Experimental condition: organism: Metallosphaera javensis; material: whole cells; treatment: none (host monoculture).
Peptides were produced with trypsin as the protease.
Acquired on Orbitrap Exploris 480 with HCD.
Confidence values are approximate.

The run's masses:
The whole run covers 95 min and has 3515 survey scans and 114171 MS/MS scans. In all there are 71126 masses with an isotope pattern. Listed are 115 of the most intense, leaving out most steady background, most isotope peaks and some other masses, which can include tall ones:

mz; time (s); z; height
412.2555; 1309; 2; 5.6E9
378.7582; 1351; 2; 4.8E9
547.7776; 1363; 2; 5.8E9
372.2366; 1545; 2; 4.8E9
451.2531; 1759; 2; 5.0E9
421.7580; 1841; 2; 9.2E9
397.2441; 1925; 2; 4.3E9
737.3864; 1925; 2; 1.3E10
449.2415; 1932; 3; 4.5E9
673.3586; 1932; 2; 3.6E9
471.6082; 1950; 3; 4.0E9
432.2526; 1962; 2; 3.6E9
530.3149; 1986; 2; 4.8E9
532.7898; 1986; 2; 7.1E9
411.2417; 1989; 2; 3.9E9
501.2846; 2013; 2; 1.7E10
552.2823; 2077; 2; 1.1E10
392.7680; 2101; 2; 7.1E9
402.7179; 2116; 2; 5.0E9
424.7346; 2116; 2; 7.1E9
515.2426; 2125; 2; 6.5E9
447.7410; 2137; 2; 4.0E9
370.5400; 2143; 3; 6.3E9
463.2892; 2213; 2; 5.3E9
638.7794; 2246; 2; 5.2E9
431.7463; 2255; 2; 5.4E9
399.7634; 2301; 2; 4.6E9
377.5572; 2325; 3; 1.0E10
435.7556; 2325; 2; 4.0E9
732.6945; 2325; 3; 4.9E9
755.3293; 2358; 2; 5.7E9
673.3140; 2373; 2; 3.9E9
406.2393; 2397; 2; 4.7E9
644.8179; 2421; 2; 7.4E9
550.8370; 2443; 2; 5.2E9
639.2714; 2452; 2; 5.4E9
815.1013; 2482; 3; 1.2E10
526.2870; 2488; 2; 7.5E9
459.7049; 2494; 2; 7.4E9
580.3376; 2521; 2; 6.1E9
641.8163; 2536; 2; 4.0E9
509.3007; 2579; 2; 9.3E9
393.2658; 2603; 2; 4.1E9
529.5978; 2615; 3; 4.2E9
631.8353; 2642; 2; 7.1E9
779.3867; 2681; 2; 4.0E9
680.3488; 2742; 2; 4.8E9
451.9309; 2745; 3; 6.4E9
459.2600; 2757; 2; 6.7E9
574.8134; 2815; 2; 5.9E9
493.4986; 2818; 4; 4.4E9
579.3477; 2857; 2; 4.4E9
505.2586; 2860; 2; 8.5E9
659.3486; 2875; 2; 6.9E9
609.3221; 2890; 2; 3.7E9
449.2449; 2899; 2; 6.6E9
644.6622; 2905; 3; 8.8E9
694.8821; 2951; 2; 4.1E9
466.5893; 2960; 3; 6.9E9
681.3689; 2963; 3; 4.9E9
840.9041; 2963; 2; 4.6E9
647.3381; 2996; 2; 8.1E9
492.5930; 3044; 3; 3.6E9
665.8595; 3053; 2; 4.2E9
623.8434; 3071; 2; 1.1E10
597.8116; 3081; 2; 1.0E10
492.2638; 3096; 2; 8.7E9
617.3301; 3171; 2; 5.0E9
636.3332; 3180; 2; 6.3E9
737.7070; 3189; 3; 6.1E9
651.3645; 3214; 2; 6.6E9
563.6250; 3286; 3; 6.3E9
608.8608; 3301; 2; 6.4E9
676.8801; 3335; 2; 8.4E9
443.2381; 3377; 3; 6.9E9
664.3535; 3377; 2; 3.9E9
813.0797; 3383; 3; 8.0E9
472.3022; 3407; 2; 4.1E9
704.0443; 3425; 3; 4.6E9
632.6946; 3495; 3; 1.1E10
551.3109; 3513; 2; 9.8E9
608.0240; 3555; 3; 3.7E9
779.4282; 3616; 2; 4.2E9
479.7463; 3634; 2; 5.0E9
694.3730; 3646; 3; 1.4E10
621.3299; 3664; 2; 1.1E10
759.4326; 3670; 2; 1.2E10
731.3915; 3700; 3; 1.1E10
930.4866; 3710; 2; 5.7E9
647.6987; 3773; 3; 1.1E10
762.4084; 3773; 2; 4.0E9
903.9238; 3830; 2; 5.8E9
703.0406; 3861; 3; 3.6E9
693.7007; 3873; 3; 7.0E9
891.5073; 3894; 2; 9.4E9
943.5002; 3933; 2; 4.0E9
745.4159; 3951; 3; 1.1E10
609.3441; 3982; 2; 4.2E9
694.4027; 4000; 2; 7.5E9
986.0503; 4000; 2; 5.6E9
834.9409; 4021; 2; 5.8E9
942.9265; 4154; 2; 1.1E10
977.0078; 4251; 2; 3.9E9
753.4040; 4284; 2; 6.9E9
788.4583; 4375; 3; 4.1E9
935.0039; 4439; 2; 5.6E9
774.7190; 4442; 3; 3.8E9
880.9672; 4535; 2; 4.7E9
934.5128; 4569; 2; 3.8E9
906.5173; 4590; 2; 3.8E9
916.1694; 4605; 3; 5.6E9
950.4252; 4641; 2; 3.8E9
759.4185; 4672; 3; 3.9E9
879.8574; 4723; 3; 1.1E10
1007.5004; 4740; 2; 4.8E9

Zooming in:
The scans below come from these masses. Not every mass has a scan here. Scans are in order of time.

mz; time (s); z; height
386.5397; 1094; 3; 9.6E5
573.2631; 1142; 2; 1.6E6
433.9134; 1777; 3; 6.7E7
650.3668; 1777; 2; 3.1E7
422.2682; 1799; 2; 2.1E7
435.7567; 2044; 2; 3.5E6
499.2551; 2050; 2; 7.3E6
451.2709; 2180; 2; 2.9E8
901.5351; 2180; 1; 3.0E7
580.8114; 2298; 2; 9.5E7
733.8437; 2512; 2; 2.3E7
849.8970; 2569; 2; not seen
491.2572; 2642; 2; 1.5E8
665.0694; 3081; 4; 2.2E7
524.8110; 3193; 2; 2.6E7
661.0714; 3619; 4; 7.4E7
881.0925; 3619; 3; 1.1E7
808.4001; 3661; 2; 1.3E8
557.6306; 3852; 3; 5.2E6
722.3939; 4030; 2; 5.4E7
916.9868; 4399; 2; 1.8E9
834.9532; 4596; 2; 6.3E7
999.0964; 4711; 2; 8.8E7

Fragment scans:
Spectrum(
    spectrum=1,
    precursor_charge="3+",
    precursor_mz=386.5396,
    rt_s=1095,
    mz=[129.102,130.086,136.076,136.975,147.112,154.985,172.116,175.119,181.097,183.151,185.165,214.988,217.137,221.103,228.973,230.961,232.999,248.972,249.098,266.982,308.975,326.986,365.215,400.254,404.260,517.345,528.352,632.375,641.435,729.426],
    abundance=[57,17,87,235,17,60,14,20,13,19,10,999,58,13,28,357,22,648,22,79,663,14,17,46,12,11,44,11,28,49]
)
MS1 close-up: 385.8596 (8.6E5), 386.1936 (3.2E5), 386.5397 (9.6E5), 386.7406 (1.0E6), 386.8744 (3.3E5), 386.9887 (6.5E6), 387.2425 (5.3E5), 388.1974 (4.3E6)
Peak labels: 175.12 [y1]; 404.26 [y3]; 517.35 [y4]; 632.38 [y5]; 729.43 [y6]; 365.22 [y6^2+]; 136.08 [imm. Y]
Assignment: YQHPDLTKR, fairly high

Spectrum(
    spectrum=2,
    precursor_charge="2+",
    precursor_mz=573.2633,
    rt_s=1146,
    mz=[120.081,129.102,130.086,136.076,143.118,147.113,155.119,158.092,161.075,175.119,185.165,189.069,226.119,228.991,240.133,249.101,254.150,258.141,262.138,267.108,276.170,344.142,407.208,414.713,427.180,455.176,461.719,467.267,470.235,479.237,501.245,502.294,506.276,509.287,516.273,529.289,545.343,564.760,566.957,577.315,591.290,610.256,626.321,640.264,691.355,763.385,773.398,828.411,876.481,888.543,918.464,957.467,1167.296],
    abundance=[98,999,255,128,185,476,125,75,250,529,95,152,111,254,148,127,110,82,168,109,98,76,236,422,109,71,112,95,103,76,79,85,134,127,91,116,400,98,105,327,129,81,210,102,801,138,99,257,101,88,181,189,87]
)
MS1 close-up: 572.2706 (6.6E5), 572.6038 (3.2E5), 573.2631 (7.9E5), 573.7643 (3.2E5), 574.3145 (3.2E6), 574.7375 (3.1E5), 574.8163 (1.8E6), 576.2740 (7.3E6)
Peak labels: 276.17 [y2]; 407.21 [y3]; 506.28 [y4]; 577.32 [y5]; 691.36 [y6]; 828.41 [y7]; 414.71 [y7^2+]; 957.47 [y8]; 479.24 [y8^2+]; 189.07 [b2]; 455.18 [b4]; 470.24 [y8-H2O^2+]; 161.08 [a2]; 427.18 [a4]; 564.76 [precursor-NH3^2+]
Assignment: GMEHNAVMSR(+14.02), very low

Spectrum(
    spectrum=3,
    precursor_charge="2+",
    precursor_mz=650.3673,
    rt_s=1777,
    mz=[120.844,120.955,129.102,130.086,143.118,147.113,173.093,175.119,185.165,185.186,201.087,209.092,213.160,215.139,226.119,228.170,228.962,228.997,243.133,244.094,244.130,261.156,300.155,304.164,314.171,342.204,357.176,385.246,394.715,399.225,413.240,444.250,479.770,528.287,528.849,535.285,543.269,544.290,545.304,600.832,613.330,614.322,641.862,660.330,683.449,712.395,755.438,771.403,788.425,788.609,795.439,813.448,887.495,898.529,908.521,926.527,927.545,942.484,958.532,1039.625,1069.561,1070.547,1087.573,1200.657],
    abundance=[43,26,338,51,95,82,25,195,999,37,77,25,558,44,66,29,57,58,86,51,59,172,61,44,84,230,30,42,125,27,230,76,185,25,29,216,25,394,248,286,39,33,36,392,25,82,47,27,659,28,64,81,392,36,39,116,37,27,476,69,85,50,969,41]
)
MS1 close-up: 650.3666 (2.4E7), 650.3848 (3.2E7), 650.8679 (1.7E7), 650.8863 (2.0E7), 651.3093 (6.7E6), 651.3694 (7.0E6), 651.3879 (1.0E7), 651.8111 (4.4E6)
Peak labels: 175.12 [y1]; 304.16 [y2]; 545.30 [y4]; 660.33 [y5]; 788.43 [y6]; 394.72 [y6^2+]; 887.50 [y7]; 444.25 [y7^2+]; 958.53 [y8]; 479.77 [y8^2+]; 1087.57 [y9]; 544.29 [y9^2+]; 1200.66 [y10]; 600.83 [y10^2+]; 213.16 [b2]; 342.20 [b3]; 413.24 [b4]; 771.40 [y6-NH3]; 1069.56 [y9-H2O]; 1070.55 [y9-NH3]; 535.29 [y9-H2O^2+]; 185.17 [a2]; 385.25 [a4]; 173.09 [EA-CO internal]; 201.09 [EA internal]; 215.14 [IE-CO internal]; 228.17 [VK internal]; 243.13 [IE internal]; 244.09 [DQ internal]; 244.13 [KD internal]; 300.16 [EAV internal]; 314.17 [IEA internal]; 357.18 [DQL internal]
Assignment: VIEAVKDQLER, high

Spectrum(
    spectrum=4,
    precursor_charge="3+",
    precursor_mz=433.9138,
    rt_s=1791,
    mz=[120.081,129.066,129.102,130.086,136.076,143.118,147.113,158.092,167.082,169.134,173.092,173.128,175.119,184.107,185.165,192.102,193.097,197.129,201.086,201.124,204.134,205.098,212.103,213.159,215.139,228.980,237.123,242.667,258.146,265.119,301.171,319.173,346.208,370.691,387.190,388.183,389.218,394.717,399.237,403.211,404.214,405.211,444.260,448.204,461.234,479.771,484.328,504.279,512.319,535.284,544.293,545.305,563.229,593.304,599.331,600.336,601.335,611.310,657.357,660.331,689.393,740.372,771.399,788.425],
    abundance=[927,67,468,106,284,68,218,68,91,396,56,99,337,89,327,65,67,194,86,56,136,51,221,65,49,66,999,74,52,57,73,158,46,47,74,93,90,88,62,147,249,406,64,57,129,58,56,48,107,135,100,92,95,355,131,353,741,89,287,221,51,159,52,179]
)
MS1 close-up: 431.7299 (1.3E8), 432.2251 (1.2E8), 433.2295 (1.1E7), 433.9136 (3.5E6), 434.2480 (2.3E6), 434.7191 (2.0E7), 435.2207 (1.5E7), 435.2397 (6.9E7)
The same neutral mass as scan 3, at another charge and at about the same time. The peaks in common include that scan's b2, y1, y4, y5, y6, y6^2+, y8^2+ and y9^2+.
Peak labels: 175.12 [y1]; 545.31 [y4]; 660.33 [y5]; 788.43 [y6]; 394.72 [y6^2+]; 479.77 [y8^2+]; 544.29 [y9^2+]; 213.16 [b2]; 158.09 [y1-NH3]; 399.24 [y3-H2O]; 771.40 [y6-NH3]; 535.28 [y9-H2O^2+]; 185.17 [a2]
Assignment: VIEAVKDQLER, high

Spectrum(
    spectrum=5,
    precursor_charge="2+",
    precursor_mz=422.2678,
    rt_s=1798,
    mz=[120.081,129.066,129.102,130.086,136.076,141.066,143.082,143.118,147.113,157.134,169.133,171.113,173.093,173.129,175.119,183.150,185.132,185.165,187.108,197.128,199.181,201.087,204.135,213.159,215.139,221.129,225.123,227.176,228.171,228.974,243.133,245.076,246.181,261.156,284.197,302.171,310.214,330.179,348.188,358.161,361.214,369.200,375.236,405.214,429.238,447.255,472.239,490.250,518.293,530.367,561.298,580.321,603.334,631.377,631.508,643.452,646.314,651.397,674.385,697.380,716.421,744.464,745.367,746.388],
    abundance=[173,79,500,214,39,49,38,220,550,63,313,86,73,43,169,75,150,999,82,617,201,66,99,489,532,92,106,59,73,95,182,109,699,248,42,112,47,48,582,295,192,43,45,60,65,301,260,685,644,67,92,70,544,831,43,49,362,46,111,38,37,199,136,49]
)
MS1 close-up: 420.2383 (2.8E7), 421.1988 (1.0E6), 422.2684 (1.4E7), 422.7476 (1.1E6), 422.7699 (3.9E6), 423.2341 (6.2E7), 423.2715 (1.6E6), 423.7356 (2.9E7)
Peak labels: 147.11 [y1]; 204.14 [y2]; 261.16 [y3]; 348.19 [y4]; 447.26 [y5]; 518.29 [y6]; 631.38 [y7]; 744.46 [y8]; 213.16 [b2]; 129.10 [y1-H2O]; 130.09 [y1-NH3]; 187.11 [y2-NH3]; 330.18 [y4-H2O]; 185.17 [a2]; 284.20 [IAV internal]
Assignment: VLIAVSGGK, high

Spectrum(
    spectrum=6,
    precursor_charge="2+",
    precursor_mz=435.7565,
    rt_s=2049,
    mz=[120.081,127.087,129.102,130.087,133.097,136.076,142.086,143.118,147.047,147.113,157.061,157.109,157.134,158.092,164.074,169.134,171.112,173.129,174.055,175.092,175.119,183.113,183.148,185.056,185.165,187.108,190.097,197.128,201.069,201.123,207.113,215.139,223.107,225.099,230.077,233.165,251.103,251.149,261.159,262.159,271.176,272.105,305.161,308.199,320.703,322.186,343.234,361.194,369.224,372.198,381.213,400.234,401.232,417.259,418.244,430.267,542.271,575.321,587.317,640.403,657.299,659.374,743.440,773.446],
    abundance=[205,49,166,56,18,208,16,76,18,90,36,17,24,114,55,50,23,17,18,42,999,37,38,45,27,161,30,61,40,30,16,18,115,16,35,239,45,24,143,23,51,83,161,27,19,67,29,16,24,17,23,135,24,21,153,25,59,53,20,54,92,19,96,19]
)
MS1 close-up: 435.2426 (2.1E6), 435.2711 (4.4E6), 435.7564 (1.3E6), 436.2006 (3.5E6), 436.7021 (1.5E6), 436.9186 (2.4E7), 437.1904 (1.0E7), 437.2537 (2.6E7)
Peak labels: 147.11 [y1]; 381.21 [y3]; 575.32 [y5]; 773.45 [y7]; 197.13 [b2]; 129.10 [y1-H2O]; 130.09 [y1-NH3]; 169.13 [a2]; 120.08 [imm. F]
Assignment: PVVPPSFK, medium

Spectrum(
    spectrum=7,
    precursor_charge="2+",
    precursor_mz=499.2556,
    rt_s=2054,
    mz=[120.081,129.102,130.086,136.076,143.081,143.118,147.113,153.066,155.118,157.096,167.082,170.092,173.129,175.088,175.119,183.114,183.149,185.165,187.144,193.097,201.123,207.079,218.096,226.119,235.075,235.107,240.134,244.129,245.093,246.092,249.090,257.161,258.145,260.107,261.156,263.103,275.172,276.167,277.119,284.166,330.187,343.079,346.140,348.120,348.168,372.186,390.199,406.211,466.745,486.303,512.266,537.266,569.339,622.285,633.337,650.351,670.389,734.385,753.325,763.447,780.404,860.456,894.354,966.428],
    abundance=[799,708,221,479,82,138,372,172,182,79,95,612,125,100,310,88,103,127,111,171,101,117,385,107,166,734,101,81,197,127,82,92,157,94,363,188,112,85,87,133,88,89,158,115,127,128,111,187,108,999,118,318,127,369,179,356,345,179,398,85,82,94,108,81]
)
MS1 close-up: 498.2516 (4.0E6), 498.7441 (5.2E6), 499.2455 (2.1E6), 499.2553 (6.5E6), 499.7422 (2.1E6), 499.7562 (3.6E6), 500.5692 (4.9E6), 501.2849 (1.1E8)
Peak labels: 147.11 [y1]; 261.16 [y2]; 390.20 [y3]; 537.27 [y4]; 650.35 [y5]; 235.08 [b2]; 129.10 [y1-H2O]; 130.09 [y1-NH3]; 244.13 [y2-NH3]; 372.19 [y3-H2O]; 207.08 [a2]; 120.08 [imm. F]
Assignment: M(+15.99)SILFENK, high

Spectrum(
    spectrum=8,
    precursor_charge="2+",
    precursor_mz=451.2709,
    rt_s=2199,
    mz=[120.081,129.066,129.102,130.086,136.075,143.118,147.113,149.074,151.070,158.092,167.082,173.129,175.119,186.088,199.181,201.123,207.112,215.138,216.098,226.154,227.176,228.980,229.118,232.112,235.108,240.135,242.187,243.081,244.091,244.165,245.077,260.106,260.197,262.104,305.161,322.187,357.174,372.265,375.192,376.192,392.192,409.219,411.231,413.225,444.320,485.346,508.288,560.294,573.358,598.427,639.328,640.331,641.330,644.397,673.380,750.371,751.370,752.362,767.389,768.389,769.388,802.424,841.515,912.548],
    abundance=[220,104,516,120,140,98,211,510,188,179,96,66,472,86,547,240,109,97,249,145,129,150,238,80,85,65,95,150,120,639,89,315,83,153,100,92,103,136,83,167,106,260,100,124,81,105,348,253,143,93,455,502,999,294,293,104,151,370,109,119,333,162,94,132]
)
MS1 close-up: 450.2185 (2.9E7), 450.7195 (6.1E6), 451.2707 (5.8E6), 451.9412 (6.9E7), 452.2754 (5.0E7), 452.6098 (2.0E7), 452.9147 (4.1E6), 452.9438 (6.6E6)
Peak labels: 147.11 [y1]; 260.20 [y2]; 444.32 [y4]; 573.36 [y5]; 129.10 [y1-H2O]; 130.09 [y1-NH3]; 242.19 [y2-H2O]
Assignment: KAEEIALK, fairly high
Likely also present: MQMVSFR, charge 2, m/z 449.72; its peaks: 175.12 [y1]; 260.11 [b2]; 322.19 [y2]; 409.22 [y3]; 508.29 [y4]; 639.33 [y5]; 767.39 [y6]

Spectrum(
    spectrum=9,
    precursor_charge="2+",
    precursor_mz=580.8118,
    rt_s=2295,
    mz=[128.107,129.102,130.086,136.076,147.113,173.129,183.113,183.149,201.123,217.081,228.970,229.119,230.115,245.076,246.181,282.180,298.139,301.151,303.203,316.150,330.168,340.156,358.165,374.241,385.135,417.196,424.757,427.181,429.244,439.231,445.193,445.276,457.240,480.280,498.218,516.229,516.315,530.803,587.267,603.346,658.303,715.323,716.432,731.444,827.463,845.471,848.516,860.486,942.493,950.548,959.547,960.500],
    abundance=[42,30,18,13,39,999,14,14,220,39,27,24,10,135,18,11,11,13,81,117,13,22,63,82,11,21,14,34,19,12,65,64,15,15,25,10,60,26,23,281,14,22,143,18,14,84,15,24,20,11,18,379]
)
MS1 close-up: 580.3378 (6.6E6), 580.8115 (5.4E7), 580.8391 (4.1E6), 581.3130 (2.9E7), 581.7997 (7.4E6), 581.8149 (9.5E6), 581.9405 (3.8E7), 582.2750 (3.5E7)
Peak labels: 147.11 [y1]; 246.18 [y2]; 303.20 [y3]; 374.24 [y4]; 445.28 [y5]; 516.32 [y6]; 603.35 [y7]; 716.43 [y8]; 845.47 [y9]; 960.50 [y10]; 201.12 [b2]; 316.15 [b3]; 445.19 [b4]; 129.10 [y1-H2O]; 130.09 [y1-NH3]; 827.46 [y9-H2O]; 942.49 [y10-H2O]; 183.11 [b2-H2O]; 298.14 [b3-H2O]; 427.18 [b4-H2O]; 173.13 [a2]; 417.20 [a4]; 217.08 [DE-CO internal]; 229.12 [ID internal]; 230.12 [SAA internal]; 245.08 [DE internal]; 301.15 [SAAA internal]; 330.17 [EIS internal]
Assignment: SIDEISAAAGVK, high

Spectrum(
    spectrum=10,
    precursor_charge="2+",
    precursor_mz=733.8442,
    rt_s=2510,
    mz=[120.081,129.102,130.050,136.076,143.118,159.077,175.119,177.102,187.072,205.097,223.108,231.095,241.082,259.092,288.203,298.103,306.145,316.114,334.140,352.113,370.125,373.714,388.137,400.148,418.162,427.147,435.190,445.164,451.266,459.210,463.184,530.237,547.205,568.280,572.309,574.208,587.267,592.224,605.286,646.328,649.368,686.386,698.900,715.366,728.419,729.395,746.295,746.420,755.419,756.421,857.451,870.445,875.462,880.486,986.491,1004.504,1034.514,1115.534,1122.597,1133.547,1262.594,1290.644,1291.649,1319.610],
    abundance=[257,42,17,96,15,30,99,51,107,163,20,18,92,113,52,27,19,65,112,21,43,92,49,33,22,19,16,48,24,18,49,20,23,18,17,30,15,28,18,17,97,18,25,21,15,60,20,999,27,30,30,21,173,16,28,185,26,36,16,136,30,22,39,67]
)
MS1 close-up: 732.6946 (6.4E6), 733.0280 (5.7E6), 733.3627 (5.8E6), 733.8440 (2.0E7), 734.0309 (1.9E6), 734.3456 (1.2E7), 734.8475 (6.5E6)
Peak labels: 175.12 [y1]; 288.20 [y2]; 451.27 [y3]; 649.37 [y5]; 746.42 [y6]; 373.71 [y6^2+]; 875.46 [y7]; 1004.50 [y8]; 1133.55 [y9]; 1262.59 [y10]; 1319.61 [y11]; 205.10 [b2]; 334.14 [b3]; 463.18 [b4]; 592.22 [b5]; 729.40 [y6-NH3]; 857.45 [y7-H2O]; 986.49 [y8-H2O]; 1115.53 [y9-H2O]; 177.10 [a2]; 306.15 [a3]; 435.19 [a4]; 159.08 [GE-CO internal]; 187.07 [GE internal]; 241.08 [EE-H2O internal]; 259.09 [EE internal]; 298.10 [GEE-H2O internal]; 316.11 [GEE internal]; 370.13 [EEE-H2O internal]; 388.14 [EEE internal]; 572.31 [PPTYI internal]; 120.08 [imm. F]; 136.08 [imm. Y]
Assignment: FGEEEEPPTYIR, high

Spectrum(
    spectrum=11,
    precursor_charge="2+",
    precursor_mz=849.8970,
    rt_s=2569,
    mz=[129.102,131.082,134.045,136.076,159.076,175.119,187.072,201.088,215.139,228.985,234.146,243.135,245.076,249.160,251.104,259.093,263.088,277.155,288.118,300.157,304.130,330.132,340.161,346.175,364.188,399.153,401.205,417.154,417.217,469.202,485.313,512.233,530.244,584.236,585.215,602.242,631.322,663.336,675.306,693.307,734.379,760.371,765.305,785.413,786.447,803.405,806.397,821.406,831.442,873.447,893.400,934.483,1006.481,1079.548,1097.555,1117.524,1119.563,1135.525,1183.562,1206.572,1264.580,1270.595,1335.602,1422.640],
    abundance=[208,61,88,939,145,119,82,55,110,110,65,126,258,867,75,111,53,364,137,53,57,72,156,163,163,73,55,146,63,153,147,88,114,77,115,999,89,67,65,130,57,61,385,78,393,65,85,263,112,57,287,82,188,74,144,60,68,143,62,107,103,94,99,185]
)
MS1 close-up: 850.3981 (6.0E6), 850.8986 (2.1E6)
Peak labels: 134.05 [y1]; 263.09 [y2]; 602.24 [y6]; 765.31 [y7]; 893.40 [y8]; 1006.48 [y9]; 1135.53 [y10]; 1264.58 [y11]; 1335.60 [y12]; 1422.64 [y13]; 277.16 [b2]; 364.19 [b3]; 693.31 [b6]; 806.40 [b7]; 934.48 [b8]; 1097.56 [b9]; 245.08 [y2-H2O]; 584.24 [y6-H2O]; 585.22 [y6-NH3]; 1117.52 [y10-H2O]; 346.18 [b3-H2O]; 417.22 [b4-H2O]; 675.31 [b6-H2O]; 1079.55 [b9-H2O]; 249.16 [a2]; 131.08 [SA-CO internal]; 159.08 [SA internal]; 201.09 [AE internal]; 215.14 [EI-CO internal]; 243.14 [EI internal]; 251.10 [YS internal]; 259.09 [EE internal]; 288.12 [SAE internal]; 330.13 [AEE internal]; 340.16 [PGGQ internal]; 469.20 [PGGQE internal]; 136.08 [imm. Y]
Assignment: LYSAEEIKYPGGQED, high

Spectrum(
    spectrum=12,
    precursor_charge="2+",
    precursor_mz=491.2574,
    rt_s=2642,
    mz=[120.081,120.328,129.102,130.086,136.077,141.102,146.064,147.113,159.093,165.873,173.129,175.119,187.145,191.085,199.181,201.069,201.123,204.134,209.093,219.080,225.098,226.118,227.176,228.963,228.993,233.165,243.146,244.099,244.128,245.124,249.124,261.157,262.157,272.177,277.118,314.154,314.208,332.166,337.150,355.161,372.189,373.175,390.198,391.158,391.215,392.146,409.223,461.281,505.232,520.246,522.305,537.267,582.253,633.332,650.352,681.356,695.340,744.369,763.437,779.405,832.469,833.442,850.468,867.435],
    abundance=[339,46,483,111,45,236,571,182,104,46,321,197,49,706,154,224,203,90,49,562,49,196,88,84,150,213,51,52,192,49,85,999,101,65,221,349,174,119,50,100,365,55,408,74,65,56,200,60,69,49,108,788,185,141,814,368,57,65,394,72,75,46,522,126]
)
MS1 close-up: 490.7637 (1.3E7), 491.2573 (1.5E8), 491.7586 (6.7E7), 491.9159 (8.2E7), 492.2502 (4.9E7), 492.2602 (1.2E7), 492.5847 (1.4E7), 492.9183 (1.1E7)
Against scan 7, the neutral mass is about 16.00 Da lighter. The peaks in common include scan 7's y1, y2, y3, y4 and y5. Moved by the same mass: scan 7's b2 to 219.08.
Peak labels: 147.11 [y1]; 261.16 [y2]; 390.20 [y3]; 537.27 [y4]; 650.35 [y5]; 763.44 [y6]; 850.47 [y7]; 219.08 [b2]; 332.17 [b3]; 129.10 [y1-H2O]; 130.09 [y1-NH3]; 243.15 [y2-H2O]; 244.13 [y2-NH3]; 372.19 [y3-H2O]; 373.18 [y3-NH3]; 520.25 [y4-NH3]; 633.33 [y5-NH3]; 833.44 [y7-NH3]; 201.07 [b2-H2O]; 314.15 [b3-H2O]; 191.09 [a2]; 173.13 [SI-CO internal]; 199.18 [IL-CO internal]; 201.12 [SI internal]; 227.18 [IL internal]; 249.12 [FE-CO internal]; 277.12 [FE internal]; 314.21 [SIL internal]; 120.08 [imm. F]
Assignment: MSILFENK, high
Likely also present: VSHEEIEQLFSR, charge 3, m/z 491.92; its peaks: 175.12 [y1]; 409.22 [y3]; 522.31 [y4]; 582.25 [b5]; 695.34 [b6]; 779.41 [y6]

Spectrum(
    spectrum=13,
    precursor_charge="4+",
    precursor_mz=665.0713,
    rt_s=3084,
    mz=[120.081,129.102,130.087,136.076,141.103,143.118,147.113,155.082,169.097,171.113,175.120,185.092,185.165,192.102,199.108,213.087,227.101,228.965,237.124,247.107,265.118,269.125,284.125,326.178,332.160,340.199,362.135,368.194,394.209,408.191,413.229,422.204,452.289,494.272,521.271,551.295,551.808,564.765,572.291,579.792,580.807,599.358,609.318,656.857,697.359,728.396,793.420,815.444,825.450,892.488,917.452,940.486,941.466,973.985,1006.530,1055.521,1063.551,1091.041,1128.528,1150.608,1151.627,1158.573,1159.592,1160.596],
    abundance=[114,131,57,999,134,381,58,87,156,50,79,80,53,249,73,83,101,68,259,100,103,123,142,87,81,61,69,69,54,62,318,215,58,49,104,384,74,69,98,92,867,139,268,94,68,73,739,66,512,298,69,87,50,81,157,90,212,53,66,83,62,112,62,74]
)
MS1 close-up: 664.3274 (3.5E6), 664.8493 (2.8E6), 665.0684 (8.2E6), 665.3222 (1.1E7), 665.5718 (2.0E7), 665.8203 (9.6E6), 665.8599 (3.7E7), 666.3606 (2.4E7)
Peak labels: 147.11 [y1]; 452.29 [y3]; 599.36 [y4]; 728.40 [y5]; 825.45 [y6]; 413.23 [y6^2+]; 940.49 [y7]; 1150.61 [y9]; 917.45 [y15^2+]; 973.99 [y16^2+]; 1055.52 [y17^2+]; 1091.04 [y18^2+]; 265.12 [b2]; 129.10 [y1-H2O]; 130.09 [y1-NH3]; 247.11 [b2-H2O]; 362.14 [b3-H2O]; 237.12 [a2]; 284.13 [DPA internal]; 332.16 [PAY internal]; 120.08 [imm. F]; 136.08 [imm. Y]
Assignment: YTDPAYLAQHAM(+15.99)EPLDPEFYK(+14.02)K, fairly high

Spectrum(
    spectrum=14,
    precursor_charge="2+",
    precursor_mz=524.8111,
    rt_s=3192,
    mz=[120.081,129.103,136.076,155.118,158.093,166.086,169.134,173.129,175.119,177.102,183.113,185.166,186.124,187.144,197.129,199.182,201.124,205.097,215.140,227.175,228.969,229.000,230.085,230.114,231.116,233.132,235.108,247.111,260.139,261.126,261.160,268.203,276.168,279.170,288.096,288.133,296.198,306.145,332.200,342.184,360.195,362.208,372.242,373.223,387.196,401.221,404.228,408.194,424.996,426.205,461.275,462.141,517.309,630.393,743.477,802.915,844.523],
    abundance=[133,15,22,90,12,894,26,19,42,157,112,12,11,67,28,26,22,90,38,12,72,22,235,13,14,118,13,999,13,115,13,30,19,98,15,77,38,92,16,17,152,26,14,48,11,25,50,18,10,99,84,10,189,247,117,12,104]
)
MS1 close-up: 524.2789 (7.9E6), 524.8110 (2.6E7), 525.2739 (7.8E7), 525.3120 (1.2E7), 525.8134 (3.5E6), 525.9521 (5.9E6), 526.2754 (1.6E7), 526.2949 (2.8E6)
Peak labels: 175.12 [y1]; 276.17 [y2]; 404.23 [y3]; 517.31 [y4]; 630.39 [y5]; 743.48 [y6]; 372.24 [y6^2+]; 844.52 [y7]; 205.10 [b2]; 306.15 [b3]; 158.09 [y1-NH3]; 387.20 [y3-NH3]; 288.13 [b3-H2O]; 401.22 [b4-H2O]; 177.10 [a2]; 362.21 [FTL internal]; 120.08 [imm. F]
Assignment: GFTLILQTR, high

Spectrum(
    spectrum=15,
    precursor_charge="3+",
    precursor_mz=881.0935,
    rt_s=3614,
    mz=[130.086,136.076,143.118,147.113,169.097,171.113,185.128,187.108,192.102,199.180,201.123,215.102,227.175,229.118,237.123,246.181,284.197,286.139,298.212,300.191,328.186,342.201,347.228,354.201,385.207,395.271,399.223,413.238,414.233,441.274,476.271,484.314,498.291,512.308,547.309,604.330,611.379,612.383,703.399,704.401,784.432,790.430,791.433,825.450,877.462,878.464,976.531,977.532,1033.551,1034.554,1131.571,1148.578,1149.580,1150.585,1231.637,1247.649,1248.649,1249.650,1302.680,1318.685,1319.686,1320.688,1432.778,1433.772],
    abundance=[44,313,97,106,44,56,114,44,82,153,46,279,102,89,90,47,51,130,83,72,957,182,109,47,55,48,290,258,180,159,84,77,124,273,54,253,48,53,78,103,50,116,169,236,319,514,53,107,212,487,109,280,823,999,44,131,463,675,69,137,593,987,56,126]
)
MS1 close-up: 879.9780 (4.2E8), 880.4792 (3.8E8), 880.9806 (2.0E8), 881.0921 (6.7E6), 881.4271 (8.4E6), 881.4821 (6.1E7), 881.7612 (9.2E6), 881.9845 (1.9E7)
Peak labels: 147.11 [y1]; 825.45 [y6]; 1131.57 [y19^2+]; 130.09 [y1-NH3]; 237.12 [a2]; 136.08 [imm. Y]
Assignment: YTDPAYLAQHAMEPLDPEFYK(+14.02)K, very low; alternatively YTDPAYLAQHAMEPLDPE(+14.02)FYKK, very low
Too few site-determining ions to place the modification firmly.

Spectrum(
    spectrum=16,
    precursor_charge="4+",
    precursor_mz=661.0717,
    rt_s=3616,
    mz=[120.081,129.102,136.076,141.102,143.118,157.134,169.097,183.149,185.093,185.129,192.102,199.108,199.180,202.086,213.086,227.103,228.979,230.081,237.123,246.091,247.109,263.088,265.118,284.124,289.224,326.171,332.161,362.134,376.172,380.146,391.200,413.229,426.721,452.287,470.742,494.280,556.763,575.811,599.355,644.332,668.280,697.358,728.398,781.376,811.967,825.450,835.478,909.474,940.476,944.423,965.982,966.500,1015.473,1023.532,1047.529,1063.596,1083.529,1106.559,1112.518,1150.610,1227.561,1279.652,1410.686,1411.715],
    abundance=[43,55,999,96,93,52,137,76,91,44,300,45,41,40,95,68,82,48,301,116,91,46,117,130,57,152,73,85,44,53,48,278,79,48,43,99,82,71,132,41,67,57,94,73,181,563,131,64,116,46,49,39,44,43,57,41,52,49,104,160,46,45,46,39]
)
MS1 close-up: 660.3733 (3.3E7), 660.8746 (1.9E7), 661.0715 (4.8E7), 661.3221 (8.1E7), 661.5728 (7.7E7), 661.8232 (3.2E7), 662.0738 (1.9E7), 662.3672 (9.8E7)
Compared with scan 13, this peptide measures about 16.00 Da lighter. The peaks in common include that scan's b2, y3, y4, y5, y6, y6^2+, y7 and y9. Shifted by that mass, divided by the ion's charge: scan 13's y16^2+ to 965.98, y17^2+ to 1047.53.
Peak labels: 289.22 [y2]; 452.29 [y3]; 599.36 [y4]; 728.40 [y5]; 825.45 [y6]; 413.23 [y6^2+]; 940.48 [y7]; 470.74 [y7^2+]; 1150.61 [y9]; 575.81 [y9^2+]; 1279.65 [y10]; 1410.69 [y11]; 965.98 [y16^2+]; 644.33 [y16^3+]; 1047.53 [y17^2+]; 265.12 [b2]; 380.15 [b3]; 129.10 [y1-H2O]; 247.11 [b2-H2O]; 362.13 [b3-H2O]; 237.12 [a2]; 141.10 [PA-CO internal]; 157.13 [LA-CO internal]; 169.10 [PA internal]; 185.09 [DP-CO internal]; 185.13 [LA internal]; 199.11 [EP-CO internal]; 213.09 [DP internal]; 227.10 [EP internal]; 284.12 [DPA internal]; 326.17 [PLD internal]; 332.16 [PAY internal]; 120.08 [imm. F]; 136.08 [imm. Y]
Assignment: YTDPAYLAQHAMEPLDPEFYK(+14.02)K, medium; alternatively YTDPAYLAQHAMEPLDPEFYKK(+14.02), very low
Too few site-determining ions to place the modification firmly.

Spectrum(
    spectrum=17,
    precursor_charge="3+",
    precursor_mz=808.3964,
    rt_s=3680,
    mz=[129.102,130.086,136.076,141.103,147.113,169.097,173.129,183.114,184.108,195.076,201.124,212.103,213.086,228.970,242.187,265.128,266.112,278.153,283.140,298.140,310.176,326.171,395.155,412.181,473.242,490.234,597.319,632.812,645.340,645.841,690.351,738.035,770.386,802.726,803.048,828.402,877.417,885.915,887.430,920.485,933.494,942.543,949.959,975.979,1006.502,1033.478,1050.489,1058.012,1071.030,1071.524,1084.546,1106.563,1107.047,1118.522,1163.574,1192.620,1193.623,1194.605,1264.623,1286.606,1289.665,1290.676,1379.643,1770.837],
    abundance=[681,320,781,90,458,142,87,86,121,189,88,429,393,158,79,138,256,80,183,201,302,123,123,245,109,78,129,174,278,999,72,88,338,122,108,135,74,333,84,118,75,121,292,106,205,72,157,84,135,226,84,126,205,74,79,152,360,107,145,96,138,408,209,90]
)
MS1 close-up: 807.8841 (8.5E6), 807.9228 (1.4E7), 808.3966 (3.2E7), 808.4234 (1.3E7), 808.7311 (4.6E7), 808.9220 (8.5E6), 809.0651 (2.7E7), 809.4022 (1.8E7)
Peak labels: 147.11 [y1]; 310.18 [y2]; 473.24 [y3]; 887.43 [y6]; 1050.49 [y7]; 1163.57 [y8]; 1264.62 [y9]; 632.81 [y9^2+]; 1379.64 [y10]; 828.40 [y12^2+]; 1770.84 [y13]; 885.92 [y13^2+]; 949.96 [y14^2+]; 1006.50 [y15^2+]; 1071.03 [y16^2+]; 1106.56 [y17^2+]; 738.04 [y17^3+]; 770.39 [y18^3+]; 212.10 [b2]; 283.14 [b3]; 412.18 [b4]; 975.98 [b16^2+]; 129.10 [y1-H2O]; 130.09 [y1-NH3]; 1033.48 [y7-NH3]; 877.42 [y13-NH3^2+]; 195.08 [b2-NH3]; 265.13 [b3-H2O]; 266.11 [b3-NH3]; 395.16 [b4-NH3]; 184.11 [a2]; 802.73 [precursor-NH3^3+]; 141.10 [PA-CO internal]; 169.10 [PA internal]; 242.19 [LK internal]; 298.14 [PAE internal]; 136.08 [imm. Y]; 1071.52 [y16^2+ 13C]
Assignment: NPAELKDYIDTLYREEYYK, high

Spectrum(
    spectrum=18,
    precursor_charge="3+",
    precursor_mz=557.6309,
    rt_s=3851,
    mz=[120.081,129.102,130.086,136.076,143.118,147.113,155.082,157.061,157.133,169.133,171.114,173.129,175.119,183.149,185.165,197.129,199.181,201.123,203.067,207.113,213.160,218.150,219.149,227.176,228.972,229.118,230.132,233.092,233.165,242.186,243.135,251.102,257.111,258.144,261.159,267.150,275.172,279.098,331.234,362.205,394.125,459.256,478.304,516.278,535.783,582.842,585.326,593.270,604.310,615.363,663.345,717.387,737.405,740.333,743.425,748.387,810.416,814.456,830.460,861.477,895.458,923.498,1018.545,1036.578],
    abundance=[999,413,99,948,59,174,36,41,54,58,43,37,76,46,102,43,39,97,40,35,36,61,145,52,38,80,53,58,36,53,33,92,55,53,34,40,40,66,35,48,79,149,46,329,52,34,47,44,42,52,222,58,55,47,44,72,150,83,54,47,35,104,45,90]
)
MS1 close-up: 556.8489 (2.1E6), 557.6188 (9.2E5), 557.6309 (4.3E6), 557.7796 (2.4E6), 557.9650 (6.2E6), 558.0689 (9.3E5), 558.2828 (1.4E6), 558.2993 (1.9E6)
Peak labels: 147.11 [y1]; 275.17 [y2]; 362.21 [y3]; 459.26 [y4]; 230.13 [y4^2+]; 516.28 [y5]; 663.35 [y6]; 810.42 [y7]; 923.50 [y8]; 1036.58 [y9]; 582.84 [y10^2+]; 279.10 [b2]; 394.13 [b3]; 748.39 [b6]; 861.48 [b7]; 129.10 [y1-H2O]; 130.09 [y1-NH3]; 258.14 [y2-NH3]; 251.10 [a2]; 155.08 [GP internal]; 199.18 [LL-CO internal]; 201.12 [DL-CO internal]; 227.18 [LL internal]; 229.12 [DL internal]; 233.17 [LF-CO internal]; 242.19 [LK internal]; 261.16 [LF internal]; 120.08 [imm. F]; 136.08 [imm. Y]
Assignment: YDDLKLLFFGPSQK, high

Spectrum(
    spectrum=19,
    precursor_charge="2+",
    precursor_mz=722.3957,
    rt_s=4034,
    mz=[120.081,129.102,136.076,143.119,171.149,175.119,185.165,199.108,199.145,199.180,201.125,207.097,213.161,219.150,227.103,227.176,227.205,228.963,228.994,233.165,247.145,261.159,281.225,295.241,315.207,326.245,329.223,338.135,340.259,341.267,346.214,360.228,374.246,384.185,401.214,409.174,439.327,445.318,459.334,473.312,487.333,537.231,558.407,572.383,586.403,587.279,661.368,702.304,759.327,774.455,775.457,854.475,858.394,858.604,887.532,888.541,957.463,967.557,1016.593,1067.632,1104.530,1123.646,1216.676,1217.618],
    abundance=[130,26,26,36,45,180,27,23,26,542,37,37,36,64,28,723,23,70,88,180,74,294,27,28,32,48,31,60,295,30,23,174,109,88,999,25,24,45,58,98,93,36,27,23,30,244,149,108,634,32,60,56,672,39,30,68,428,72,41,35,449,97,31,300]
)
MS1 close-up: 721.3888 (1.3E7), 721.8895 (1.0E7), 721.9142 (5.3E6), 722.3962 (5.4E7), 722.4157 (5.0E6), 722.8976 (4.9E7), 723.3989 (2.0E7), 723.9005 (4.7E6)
Peak labels: 175.12 [y1]; 401.21 [y3]; 587.28 [y5]; 702.30 [y6]; 759.33 [y7]; 858.39 [y8]; 213.16 [b2]; 326.25 [b3]; 473.31 [b4]; 384.19 [y3-NH3]; 185.17 [a2]; 445.32 [a4]; 360.23 [VLF internal]; 374.25 [LFI internal]; 120.08 [imm. F]
Assignment: LVLFIVGDADPER, high

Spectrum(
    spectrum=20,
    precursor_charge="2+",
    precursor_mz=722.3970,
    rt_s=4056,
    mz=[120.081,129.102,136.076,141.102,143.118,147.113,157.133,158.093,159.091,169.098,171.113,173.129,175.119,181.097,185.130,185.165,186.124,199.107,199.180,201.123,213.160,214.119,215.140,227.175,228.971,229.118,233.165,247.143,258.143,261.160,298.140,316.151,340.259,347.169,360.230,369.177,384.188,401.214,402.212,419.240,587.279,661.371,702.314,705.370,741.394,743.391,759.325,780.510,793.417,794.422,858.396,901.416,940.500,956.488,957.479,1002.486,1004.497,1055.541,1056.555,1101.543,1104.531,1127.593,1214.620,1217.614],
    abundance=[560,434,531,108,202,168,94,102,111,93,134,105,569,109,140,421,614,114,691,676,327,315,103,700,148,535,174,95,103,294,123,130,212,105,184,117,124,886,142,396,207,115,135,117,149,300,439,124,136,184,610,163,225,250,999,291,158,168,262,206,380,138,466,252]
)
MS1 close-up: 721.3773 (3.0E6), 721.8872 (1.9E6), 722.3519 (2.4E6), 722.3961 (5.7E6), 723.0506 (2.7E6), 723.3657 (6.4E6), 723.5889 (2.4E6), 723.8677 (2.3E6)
The same precursor as scan 19 and at about the same time. The peaks in common include scan 19's b2, y1, y3, y5, y7 and y8.
Peak labels: 175.12 [y1]; 401.21 [y3]; 587.28 [y5]; 759.33 [y7]; 858.40 [y8]; 213.16 [b2]; 158.09 [y1-NH3]; 384.19 [y3-NH3]; 185.17 [a2]; 360.23 [VLF internal]; 120.08 [imm. F]
Assignment: LVLFIVGDADPER, high

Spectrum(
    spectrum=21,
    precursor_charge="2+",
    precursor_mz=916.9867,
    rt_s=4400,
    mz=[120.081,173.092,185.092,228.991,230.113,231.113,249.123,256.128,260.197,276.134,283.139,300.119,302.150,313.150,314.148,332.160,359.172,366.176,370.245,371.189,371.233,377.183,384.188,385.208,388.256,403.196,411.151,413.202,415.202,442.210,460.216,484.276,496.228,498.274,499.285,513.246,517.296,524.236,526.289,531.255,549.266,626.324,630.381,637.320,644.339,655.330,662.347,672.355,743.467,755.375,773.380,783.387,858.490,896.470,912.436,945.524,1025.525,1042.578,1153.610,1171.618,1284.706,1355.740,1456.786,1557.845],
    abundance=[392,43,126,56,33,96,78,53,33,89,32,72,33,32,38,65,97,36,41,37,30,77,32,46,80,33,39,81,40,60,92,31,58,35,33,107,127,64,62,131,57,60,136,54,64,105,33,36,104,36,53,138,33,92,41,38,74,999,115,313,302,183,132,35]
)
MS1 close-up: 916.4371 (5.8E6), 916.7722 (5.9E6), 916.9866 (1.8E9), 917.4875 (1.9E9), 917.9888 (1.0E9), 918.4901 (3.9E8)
Peak labels: -
Assignment: not identified

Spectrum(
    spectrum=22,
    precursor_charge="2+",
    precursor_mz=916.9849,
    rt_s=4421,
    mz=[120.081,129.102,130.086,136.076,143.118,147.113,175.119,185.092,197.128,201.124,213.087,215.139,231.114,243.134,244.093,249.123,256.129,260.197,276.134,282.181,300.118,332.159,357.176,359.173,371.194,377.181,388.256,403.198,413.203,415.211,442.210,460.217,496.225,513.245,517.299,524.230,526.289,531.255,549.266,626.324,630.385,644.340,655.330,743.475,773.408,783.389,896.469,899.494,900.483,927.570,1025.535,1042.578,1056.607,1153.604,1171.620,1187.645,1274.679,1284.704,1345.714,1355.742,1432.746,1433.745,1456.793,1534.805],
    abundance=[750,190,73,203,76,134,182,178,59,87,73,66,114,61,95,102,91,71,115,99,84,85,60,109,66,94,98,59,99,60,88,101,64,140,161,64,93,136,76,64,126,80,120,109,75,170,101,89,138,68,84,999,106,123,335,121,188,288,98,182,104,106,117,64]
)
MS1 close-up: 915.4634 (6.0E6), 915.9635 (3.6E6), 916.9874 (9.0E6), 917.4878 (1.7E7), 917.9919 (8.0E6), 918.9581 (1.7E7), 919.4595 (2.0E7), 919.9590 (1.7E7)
Peak labels: -
Assignment: none found

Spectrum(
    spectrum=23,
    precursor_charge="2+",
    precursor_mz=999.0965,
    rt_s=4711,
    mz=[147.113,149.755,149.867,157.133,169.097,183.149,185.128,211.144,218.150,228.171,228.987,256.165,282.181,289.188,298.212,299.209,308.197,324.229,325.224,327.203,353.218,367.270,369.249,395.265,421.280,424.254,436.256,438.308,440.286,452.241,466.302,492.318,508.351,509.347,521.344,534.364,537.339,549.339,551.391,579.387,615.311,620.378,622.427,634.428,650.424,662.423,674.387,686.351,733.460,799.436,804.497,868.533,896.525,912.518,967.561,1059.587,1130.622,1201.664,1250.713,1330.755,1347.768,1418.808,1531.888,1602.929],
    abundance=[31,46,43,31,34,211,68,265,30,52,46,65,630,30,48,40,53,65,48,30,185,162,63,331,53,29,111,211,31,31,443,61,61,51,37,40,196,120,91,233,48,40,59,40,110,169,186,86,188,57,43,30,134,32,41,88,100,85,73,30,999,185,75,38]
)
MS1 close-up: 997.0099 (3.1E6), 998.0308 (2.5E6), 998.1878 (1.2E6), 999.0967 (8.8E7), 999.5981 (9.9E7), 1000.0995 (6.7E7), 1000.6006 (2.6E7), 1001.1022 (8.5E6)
Peak labels: 147.11 [y1]; 218.15 [y2]; 289.19 [y3]; 615.31 [y5]; 686.35 [y6]; 799.44 [y7]; 912.52 [y8]; 1250.71 [y11]; 1347.77 [y12]; 674.39 [y12^2+]; 1418.81 [y13]; 1531.89 [y14]; 1602.93 [y15]; 185.13 [b2]; 282.18 [b3]; 395.27 [b4]; 466.30 [b5]; 579.39 [b6]; 650.42 [b7]; 157.13 [a2]; 367.27 [a4]; 438.31 [a5]; 551.39 [a6]; 622.43 [a7]; 169.10 [AP internal]; 183.15 [PL-CO internal]; 211.14 [PL internal]; 256.17 [ALA internal]; 298.21 [LAL internal]; 308.20 [PPL internal]; 353.22 [APLA internal]; 369.25 [LALA internal]; 436.26 [PPLQ internal]; 549.34 [PPLQL internal]; 662.42 [PPLQLI internal]
Assignment: LAPLALAPPLQLIAYYAAK, high

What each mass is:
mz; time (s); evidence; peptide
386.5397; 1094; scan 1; YQHPDLTKR
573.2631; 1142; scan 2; GMEHNAVMSR(+14.02) (only a guess)
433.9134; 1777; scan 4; VIEAVKDQLER
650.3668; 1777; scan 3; VIEAVKDQLER
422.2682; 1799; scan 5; VLIAVSGGK
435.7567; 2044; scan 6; PVVPPSFK (uncertain)
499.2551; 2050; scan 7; M(+15.99)SILFENK
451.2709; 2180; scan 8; KAEEIALK
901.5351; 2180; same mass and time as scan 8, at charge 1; KAEEIALK
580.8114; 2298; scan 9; SIDEISAAAGVK
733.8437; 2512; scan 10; FGEEEEPPTYIR
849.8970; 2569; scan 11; LYSAEEIKYPGGQED
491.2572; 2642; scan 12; MSILFENK
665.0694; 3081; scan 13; YTDPAYLAQHAM(+15.99)EPLDPEFYK(+14.02)K
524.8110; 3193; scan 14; GFTLILQTR
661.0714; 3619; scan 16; YTDPAYLAQHAMEPLDPEFYK(+14.02)K (site uncertain)
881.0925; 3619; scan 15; YTDPAYLAQHAMEPLDPEFYK(+14.02)K (only a guess)
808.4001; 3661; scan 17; NPAELKDYIDTLYREEYYK
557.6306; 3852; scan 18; YDDLKLLFFGPSQK
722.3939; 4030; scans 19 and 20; LVLFIVGDADPER
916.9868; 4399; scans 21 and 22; no label
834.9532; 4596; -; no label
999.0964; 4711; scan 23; LAPLALAPPLQLIAYYAAK